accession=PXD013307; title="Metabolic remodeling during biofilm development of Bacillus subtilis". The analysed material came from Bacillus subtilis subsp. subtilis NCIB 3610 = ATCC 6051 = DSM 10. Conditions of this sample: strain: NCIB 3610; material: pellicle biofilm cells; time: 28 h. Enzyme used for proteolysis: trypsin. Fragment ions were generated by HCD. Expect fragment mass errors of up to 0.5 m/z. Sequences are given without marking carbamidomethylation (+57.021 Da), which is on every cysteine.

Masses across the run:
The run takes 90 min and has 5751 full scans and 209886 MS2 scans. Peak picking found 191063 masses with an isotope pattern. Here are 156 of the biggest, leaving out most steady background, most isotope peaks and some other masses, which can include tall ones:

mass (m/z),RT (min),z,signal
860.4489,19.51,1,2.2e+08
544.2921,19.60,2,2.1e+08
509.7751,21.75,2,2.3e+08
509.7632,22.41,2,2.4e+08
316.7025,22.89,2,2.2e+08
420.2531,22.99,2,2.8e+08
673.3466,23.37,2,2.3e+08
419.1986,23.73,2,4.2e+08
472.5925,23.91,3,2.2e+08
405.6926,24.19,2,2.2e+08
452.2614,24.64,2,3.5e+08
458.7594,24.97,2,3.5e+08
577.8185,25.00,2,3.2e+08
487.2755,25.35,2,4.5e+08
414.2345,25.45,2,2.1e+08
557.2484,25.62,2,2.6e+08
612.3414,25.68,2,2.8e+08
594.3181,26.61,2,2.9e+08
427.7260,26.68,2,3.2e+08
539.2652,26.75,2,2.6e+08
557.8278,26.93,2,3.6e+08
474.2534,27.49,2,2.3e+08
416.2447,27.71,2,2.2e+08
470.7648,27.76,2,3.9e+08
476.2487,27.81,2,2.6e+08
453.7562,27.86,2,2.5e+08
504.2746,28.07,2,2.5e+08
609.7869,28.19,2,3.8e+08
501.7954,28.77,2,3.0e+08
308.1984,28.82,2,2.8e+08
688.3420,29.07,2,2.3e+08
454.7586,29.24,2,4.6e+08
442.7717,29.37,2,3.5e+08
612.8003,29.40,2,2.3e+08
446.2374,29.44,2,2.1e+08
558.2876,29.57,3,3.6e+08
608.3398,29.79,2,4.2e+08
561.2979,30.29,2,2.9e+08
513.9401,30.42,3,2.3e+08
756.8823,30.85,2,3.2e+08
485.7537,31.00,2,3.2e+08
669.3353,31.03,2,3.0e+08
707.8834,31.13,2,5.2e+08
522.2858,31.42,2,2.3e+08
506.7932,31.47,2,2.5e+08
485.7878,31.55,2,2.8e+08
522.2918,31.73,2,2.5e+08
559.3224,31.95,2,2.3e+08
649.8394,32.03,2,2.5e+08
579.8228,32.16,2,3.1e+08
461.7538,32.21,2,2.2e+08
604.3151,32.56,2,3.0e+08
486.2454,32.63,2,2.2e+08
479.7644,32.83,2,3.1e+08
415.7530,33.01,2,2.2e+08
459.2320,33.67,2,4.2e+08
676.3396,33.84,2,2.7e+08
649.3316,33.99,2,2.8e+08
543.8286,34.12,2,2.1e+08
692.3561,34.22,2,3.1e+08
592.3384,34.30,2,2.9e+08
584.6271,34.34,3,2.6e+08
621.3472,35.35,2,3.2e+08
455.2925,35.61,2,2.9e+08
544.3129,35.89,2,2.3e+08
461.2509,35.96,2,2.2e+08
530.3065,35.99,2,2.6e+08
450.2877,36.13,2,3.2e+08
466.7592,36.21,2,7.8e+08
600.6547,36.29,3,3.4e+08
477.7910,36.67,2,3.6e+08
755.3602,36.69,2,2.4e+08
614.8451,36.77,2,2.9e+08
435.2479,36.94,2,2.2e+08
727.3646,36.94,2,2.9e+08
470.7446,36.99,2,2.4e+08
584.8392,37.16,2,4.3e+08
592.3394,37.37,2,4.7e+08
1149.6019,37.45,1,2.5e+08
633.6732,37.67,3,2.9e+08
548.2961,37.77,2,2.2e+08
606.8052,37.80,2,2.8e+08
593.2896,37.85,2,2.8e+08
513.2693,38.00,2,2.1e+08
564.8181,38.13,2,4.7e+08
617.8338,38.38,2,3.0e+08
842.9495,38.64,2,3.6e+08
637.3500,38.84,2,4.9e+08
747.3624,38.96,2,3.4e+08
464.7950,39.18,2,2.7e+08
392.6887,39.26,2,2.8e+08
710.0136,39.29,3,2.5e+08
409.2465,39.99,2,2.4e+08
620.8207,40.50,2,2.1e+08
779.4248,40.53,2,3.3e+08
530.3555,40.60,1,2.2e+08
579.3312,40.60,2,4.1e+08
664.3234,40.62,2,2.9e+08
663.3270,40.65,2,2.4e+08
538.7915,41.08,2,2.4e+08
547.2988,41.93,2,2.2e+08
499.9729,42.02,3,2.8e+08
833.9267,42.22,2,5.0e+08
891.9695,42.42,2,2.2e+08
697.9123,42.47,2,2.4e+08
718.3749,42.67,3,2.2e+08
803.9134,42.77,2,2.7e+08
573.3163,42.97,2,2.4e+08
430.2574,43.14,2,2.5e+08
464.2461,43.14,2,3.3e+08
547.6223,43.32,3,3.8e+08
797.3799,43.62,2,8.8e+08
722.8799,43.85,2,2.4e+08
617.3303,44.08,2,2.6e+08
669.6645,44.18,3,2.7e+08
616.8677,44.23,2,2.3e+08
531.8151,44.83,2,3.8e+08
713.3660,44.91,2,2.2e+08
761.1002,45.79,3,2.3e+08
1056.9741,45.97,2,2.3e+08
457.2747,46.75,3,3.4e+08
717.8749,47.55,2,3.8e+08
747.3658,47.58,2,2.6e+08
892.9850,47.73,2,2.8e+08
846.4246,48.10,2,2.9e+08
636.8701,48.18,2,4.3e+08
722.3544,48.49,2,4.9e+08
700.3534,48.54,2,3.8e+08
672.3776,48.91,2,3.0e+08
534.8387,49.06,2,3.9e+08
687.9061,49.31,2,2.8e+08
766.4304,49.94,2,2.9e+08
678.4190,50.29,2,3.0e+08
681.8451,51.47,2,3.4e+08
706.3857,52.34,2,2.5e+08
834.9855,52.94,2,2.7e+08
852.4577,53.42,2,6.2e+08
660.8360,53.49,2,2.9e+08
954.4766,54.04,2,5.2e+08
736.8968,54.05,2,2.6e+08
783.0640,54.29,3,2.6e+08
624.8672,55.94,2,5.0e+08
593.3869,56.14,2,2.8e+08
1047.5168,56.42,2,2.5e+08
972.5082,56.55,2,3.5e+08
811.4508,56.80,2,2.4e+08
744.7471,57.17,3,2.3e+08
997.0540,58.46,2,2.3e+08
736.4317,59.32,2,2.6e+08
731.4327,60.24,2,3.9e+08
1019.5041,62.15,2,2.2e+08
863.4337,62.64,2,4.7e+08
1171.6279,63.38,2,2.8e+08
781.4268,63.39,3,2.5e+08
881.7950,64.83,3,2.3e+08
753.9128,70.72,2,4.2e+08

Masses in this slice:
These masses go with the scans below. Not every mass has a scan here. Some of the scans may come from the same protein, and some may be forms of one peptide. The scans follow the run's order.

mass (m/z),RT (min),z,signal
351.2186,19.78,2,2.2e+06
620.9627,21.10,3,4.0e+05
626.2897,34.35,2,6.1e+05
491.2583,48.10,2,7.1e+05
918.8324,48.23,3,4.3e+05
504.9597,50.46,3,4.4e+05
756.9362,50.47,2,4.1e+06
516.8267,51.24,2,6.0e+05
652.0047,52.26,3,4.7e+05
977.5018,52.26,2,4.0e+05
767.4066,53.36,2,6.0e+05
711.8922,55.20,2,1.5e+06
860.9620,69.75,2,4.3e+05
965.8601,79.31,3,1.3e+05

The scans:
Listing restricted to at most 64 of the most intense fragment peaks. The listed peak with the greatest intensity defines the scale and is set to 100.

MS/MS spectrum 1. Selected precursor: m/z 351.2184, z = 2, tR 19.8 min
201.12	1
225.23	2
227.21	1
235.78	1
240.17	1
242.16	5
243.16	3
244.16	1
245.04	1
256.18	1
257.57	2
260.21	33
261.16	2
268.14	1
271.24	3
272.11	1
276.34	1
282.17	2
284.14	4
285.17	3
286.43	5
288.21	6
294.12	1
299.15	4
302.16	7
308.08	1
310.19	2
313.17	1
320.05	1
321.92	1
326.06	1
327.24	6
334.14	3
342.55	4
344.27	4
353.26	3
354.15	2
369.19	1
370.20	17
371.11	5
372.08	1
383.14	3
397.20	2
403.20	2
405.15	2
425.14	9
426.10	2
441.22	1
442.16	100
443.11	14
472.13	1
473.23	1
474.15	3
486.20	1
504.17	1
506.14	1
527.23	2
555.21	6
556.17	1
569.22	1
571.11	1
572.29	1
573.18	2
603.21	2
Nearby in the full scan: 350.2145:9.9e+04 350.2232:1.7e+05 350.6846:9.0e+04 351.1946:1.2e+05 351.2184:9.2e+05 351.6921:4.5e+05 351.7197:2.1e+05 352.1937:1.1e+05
Peak annotations: none
Suggested sequence: no confident match

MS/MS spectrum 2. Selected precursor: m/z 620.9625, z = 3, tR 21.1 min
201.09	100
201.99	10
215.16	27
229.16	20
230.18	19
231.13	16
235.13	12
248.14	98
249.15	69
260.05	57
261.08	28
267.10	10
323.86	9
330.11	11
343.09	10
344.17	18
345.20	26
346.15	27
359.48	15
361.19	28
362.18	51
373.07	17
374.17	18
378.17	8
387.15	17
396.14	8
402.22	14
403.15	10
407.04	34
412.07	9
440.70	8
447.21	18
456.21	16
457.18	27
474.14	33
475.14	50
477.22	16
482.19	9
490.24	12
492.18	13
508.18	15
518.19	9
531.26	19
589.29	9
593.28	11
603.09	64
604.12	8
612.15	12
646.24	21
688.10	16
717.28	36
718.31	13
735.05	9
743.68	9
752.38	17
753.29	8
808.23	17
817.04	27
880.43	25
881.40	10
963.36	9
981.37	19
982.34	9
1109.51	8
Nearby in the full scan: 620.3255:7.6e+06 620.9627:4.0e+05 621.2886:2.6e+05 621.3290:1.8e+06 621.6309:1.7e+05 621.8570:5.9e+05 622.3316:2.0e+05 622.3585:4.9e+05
Peak annotations:
- y3, 402.22
- y4, 531.26
- y5, 646.24
- y5^2, 323.86
- y6, 717.28
- y9, 1109.51
- y11^2, 688.10
- y13^2, 817.04
- b2, 229.16
- a2, 201.09
- a3, 330.11
- b8-H2O^2 or y8-H2O^2, 482.19
- y12^2 or b6, 752.38
- y7 or b7, 880.43
- b8 or y8, 981.37
- y6 M+1, 718.31
Suggested sequence: DIEEHQQTYADEVRK
Estimated probability: 99%

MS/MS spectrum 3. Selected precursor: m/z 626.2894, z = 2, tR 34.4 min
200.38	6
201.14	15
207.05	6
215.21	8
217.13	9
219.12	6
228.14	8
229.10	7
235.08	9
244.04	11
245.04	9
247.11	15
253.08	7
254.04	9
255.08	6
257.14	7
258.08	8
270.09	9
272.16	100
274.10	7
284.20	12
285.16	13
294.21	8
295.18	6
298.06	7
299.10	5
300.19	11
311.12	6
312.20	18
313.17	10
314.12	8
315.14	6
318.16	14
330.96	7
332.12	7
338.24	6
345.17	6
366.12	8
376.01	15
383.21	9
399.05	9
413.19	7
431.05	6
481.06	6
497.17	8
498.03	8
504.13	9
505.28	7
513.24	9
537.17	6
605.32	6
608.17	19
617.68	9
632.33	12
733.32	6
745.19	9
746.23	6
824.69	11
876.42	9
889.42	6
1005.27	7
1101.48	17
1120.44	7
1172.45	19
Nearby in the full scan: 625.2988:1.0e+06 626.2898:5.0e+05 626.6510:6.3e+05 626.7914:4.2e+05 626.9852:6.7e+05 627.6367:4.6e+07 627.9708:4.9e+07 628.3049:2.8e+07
Peak annotations:
- y4, 504.13
- y5, 632.33
- y6, 745.19
- y7, 876.42
- y9, 1120.44
- b2, 247.11
- b3, 376.01
- y2-H2O, 272.16
- a2, 219.12
Suggested sequence: MDEMIQTIDR
Estimated probability: 99%

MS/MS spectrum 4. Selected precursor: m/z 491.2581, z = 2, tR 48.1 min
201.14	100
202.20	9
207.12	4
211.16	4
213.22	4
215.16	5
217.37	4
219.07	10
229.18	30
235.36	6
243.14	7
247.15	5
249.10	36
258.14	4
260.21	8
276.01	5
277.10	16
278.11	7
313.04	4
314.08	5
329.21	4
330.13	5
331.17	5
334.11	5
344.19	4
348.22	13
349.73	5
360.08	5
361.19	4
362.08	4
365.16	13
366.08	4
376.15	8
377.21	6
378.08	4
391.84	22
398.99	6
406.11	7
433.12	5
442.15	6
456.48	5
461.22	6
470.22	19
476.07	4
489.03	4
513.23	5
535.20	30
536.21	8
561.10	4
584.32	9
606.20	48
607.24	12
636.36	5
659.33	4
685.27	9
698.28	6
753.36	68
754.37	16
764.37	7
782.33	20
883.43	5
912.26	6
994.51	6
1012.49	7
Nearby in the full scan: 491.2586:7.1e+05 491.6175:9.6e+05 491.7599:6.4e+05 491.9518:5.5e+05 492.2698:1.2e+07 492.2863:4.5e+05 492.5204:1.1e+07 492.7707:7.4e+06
Peak annotations:
- y2, 278.11
- y3, 365.16
- y5, 535.20
- y6, 606.20
- y7, 753.36
- b2, 229.18
- b3, 376.15
- y4-NH3, 461.22
- b2-H2O, 211.16
- a2, 201.14
- a3 or y3-NH3, 348.22
- y3 M+1, 366.08
- y5 M+1, 536.21
- y6 M+1, 607.24
- y7 M+1, 754.37
Suggested sequence: DLFAGLSMK
Estimated probability: 99%

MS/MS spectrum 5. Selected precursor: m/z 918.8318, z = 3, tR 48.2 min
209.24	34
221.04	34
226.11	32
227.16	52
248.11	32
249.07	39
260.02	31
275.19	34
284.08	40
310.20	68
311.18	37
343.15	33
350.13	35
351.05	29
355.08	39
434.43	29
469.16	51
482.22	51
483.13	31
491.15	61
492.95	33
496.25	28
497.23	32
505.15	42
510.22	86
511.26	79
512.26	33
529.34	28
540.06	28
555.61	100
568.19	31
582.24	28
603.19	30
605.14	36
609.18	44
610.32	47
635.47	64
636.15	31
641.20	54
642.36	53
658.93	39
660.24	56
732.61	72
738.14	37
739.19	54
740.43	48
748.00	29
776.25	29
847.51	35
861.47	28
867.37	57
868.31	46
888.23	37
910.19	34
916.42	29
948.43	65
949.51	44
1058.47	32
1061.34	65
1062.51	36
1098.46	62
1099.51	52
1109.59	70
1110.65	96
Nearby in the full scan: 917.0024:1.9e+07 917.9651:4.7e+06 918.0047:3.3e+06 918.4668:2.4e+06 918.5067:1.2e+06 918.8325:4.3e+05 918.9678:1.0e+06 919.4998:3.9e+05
Peak annotations:
- y2, 275.19
- y5, 603.19
- y11^2, 635.47
- b5, 641.20
- b7, 867.37
- b7^2, 434.43
- b9, 1109.59
Suggested sequence: IREEIPELEVYLPQENVVVNDKK selected as M+1
Estimated probability: 45%

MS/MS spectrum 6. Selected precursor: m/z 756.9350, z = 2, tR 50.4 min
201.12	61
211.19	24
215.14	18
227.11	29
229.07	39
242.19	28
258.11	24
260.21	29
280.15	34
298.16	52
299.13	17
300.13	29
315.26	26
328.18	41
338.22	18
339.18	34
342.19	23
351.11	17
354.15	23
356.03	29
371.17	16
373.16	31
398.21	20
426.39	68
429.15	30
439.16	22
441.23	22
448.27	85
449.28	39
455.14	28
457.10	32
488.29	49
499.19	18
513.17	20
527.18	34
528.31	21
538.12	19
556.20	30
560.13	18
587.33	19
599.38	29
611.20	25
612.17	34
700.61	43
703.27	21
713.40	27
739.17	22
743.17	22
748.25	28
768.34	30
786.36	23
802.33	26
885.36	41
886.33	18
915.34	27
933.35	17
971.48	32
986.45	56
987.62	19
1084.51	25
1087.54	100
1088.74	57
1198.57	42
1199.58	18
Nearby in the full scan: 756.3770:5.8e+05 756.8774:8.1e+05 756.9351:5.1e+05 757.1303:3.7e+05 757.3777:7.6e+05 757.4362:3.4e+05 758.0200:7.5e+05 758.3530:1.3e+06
Peak annotations:
- y2, 260.21
- y3, 373.16
- y4, 488.29
- y5, 587.33
- y6, 700.61
- y8, 885.36
- y9, 986.45
- y10, 1087.54
- y13^2, 713.40
- b3, 298.16
- b4, 426.39
- b5, 527.18
- y2-H2O, 242.19
- b3-H2O, 280.15
- b6-NH3, 611.20
- a4, 398.21
- a5, 499.19
- y8 M+1, 886.33
- y9 M+1, 987.62
Suggested sequence: SPIQTTGQLVDLIK
Estimated probability: 99%

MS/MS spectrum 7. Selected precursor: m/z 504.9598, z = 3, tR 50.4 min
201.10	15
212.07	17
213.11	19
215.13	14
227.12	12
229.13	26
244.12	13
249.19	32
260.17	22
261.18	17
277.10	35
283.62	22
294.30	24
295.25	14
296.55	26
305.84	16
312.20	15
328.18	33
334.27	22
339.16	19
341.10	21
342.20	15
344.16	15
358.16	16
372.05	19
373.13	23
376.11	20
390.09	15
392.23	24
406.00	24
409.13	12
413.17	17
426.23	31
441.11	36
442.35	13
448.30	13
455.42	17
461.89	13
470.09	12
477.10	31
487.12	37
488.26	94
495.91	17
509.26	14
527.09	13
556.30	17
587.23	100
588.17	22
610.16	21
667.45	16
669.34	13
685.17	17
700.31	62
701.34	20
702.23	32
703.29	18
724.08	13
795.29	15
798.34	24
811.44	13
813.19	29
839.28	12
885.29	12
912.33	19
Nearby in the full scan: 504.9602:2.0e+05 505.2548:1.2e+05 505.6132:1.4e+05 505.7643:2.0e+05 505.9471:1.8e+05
Same neutral mass as scan 6, at another charge and at about the same time. The peaks in common include that scan's b4, b5, y2, y3, y4, y5, y6 and y8.
Peak annotations:
- y2, 260.17
- y3, 373.13
- y4, 488.26
- y5, 587.23
- y6, 700.31
- y8, 885.29
- b4, 426.23
- b5, 527.09
- b7, 685.17
- b8, 813.19
- b4-NH3, 409.13
- b6-H2O, 610.16
- y5 M+1, 588.17
- y6 M+1, 701.34
Suggested sequence: SPIQTTGQLVDLIK
Estimated probability: 99%

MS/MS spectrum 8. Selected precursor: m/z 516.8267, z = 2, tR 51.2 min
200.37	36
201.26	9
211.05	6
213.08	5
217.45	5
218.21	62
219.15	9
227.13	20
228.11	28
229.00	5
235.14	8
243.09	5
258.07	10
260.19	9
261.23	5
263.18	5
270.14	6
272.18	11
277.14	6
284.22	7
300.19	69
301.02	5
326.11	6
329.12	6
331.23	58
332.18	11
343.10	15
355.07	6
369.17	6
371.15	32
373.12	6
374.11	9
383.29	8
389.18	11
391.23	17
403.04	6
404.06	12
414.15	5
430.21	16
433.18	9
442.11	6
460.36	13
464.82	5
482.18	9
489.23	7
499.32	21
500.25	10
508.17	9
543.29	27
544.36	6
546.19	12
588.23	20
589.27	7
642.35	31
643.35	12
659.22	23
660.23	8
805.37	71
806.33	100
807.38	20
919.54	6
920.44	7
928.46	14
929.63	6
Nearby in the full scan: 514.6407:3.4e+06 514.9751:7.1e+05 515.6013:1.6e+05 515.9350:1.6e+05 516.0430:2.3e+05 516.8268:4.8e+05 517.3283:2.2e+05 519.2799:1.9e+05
Peak annotations:
- y2, 260.19
- y4, 430.21
- y5, 543.29
- y5^2, 272.18
- y6, 642.35
- y7, 805.37
- b2, 228.11
- b3, 391.23
- y2-NH3, 243.09
- b2-NH3, 211.05
- b3-NH3, 374.11
- y5 M+1, 544.36
- y6 M+1, 643.35
Suggested sequence: NLYVIGLIK
Estimated probability: 98%

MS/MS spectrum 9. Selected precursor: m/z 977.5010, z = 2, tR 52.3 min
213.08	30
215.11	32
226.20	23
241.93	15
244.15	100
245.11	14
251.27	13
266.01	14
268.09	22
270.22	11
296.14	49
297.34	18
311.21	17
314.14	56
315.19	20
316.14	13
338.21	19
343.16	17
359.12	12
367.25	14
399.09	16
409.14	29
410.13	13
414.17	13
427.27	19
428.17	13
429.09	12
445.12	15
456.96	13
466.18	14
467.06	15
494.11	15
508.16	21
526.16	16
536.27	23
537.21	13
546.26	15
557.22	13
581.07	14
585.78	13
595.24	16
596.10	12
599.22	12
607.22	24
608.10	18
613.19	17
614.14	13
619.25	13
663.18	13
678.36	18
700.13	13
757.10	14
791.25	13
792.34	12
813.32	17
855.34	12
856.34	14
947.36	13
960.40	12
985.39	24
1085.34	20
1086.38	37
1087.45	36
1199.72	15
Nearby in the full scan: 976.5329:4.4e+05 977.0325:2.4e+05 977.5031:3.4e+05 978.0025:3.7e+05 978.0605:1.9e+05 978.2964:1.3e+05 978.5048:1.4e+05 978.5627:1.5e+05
Peak annotations:
- y2, 338.21
- y3, 466.18
- y4, 613.19
- y6, 855.34
- y8, 1085.34
- b2, 213.08
- b3, 314.14
- b4, 427.27
- b5, 526.16
- y4-H2O, 595.24
- b3-H2O, 296.14
- b4-H2O, 409.14
- b5-H2O, 508.16
Suggested sequence: VLTLVDDITENQFQYR
Estimated probability: 99%

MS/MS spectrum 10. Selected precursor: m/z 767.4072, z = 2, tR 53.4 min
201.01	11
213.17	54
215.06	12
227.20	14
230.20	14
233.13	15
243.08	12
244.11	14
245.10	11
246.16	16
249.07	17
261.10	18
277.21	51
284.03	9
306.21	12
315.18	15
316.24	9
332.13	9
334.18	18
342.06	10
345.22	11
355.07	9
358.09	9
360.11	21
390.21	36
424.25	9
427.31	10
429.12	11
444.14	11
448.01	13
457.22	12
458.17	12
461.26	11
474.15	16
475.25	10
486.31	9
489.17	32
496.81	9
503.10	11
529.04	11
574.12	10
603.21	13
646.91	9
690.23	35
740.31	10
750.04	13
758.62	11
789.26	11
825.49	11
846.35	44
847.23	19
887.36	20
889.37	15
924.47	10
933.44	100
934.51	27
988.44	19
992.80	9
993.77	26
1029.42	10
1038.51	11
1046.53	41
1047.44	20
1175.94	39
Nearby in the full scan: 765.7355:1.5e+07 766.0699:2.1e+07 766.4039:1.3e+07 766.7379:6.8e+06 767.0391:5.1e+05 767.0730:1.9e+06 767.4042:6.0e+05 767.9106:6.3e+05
Peak annotations: none
Suggested sequence: not identified

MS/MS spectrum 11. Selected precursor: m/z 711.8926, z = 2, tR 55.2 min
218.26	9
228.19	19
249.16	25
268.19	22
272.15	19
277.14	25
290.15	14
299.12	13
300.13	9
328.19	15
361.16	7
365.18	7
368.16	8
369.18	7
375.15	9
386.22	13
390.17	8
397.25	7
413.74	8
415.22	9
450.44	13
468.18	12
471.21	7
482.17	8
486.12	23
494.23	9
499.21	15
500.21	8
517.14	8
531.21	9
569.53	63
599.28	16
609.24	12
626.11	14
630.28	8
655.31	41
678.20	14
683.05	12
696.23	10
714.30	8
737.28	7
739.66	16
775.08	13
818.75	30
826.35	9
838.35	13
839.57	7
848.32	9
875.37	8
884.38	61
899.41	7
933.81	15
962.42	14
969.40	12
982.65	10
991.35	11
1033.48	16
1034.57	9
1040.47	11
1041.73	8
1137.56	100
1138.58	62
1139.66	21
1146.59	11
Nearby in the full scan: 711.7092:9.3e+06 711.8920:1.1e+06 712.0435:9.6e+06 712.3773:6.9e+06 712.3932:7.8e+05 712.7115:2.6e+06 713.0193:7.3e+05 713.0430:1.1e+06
Peak annotations:
- y2, 290.15
- y3, 361.16
- y5, 531.21
- y6, 678.20
- y8, 848.32
- y9, 962.42
- y9^2, 482.17
- y10, 1033.48
- y10^2, 517.14
- y11, 1146.59
- y12^2, 655.31
- b2, 277.14
- b3, 390.17
- b8-NH3, 875.37
- a2, 249.16
- y10 M+1, 1034.57
Suggested sequence: LYLANGLFGIADR
Estimated probability: 99%

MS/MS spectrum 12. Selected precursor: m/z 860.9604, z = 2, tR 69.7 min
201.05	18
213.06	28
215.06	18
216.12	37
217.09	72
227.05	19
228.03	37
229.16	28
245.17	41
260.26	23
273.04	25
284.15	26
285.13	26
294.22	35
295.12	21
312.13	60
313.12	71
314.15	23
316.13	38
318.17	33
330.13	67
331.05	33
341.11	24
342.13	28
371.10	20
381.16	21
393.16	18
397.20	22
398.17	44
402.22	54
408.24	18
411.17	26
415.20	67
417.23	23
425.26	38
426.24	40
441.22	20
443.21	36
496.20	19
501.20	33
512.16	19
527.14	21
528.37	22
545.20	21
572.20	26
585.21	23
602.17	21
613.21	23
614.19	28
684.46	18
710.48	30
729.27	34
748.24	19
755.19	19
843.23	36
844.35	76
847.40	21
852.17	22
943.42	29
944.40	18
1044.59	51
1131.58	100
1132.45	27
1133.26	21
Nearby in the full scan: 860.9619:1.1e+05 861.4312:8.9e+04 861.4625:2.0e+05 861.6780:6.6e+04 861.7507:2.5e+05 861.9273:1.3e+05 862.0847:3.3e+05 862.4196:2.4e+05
Peak annotations:
- y2, 260.26
- y4, 402.22
- y5, 501.20
- y6, 614.19
- y7, 729.27
- y8, 844.35
- y9, 943.42
- y10, 1044.59
- y11, 1131.58
- b2, 216.12
- b3, 273.04
- b4, 330.13
- b5, 443.21
- b4-H2O, 312.13
- b5-H2O, 425.26
- b5-NH3, 426.24
- b6-H2O, 572.20
- a3, 245.17
- a5, 415.20
- y3-H2O or b4-NH3, 313.12
- prec-H2O^2, 852.17
- y9 M+1, 944.40
- y11 M+1, 1132.45
Suggested sequence: TNGGIFSTVDDLVAALK
Estimated probability: 99%

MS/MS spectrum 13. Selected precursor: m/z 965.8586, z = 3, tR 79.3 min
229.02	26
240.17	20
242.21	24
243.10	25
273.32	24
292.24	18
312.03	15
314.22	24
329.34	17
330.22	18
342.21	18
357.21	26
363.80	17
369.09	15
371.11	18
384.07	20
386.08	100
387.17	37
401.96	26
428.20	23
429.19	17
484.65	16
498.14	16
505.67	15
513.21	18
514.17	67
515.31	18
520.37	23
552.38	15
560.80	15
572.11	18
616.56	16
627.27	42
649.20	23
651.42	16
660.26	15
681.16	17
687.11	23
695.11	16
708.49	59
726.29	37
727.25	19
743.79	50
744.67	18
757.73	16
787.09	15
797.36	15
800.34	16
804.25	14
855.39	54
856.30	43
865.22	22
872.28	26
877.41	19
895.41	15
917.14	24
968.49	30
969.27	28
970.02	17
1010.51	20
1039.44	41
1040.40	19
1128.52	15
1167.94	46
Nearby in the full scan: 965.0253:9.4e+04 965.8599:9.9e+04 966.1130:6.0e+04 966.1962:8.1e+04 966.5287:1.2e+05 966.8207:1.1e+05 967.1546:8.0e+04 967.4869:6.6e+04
Peak annotations:
- y4, 386.08
- y5, 514.17
- y6, 627.27
- y6^2, 314.22
- y7, 726.29
- y7^2, 363.80
- y8, 855.39
- y8^2, 428.20
- y9, 968.49
- y9^2, 484.65
- y10, 1039.44
- y10^2, 520.37
- b5, 513.21
- b9, 1010.51
- b9^2, 505.67
- b12^2, 708.49
- b13^2, 743.79
- b14^2, 800.34
- y4-NH3, 369.09
- y4 M+1, 387.17
- y5 M+1, 515.31
- y7 M+1, 727.25
- y10 M+1, 1040.40
Suggested sequence: IAVNDELRVFEEALEQAIEVLKPGGR
Estimated probability: 99%

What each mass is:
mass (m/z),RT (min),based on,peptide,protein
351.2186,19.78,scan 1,not assigned,-
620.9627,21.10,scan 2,DIEEHQQTYADEVRK,mta
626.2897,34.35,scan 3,MDEMIQTIDR,mta
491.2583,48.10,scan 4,DLFAGLSMK,mta
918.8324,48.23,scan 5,IREEIPELEVYLPQENVVVNDKK selected as M+1 (only a guess),"zpcG, if the peptide is right"
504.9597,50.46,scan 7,SPIQTTGQLVDLIK,rsmH
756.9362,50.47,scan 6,SPIQTTGQLVDLIK,rsmH
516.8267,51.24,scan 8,NLYVIGLIK,zpcG
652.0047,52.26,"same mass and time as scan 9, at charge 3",VLTLVDDITENQFQYR,zpcG
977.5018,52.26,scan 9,VLTLVDDITENQFQYR,zpcG
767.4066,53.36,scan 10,not assigned,-
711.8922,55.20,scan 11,LYLANGLFGIADR,zpcG
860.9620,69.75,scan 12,TNGGIFSTVDDLVAALK,zpcG
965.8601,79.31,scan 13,IAVNDELRVFEEALEQAIEVLKPGGR,rsmH

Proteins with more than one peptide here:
- Scans 2, 3 and 4: 3 peptides of HTH-type transcriptional activator mta (mta, P71039). These scans cover residues 94-103 and 118-141 of its 257 residues.
- Scans 6, 7 and 13: 2 peptides of Ribosomal RNA small subunit methyltransferase H (rsmH, Q07876). These scans cover residues 174-187 and 211-236 of its 311 residues.
- Scans 8, 9, 11 and 12: 4 peptides of Nucleoside 2-deoxyribosyltransferase (zpcG, S5DTN4). These scans cover residues 3-15, 114-138 and 140-156 of its 173 residues. Scan 5 may belong here too.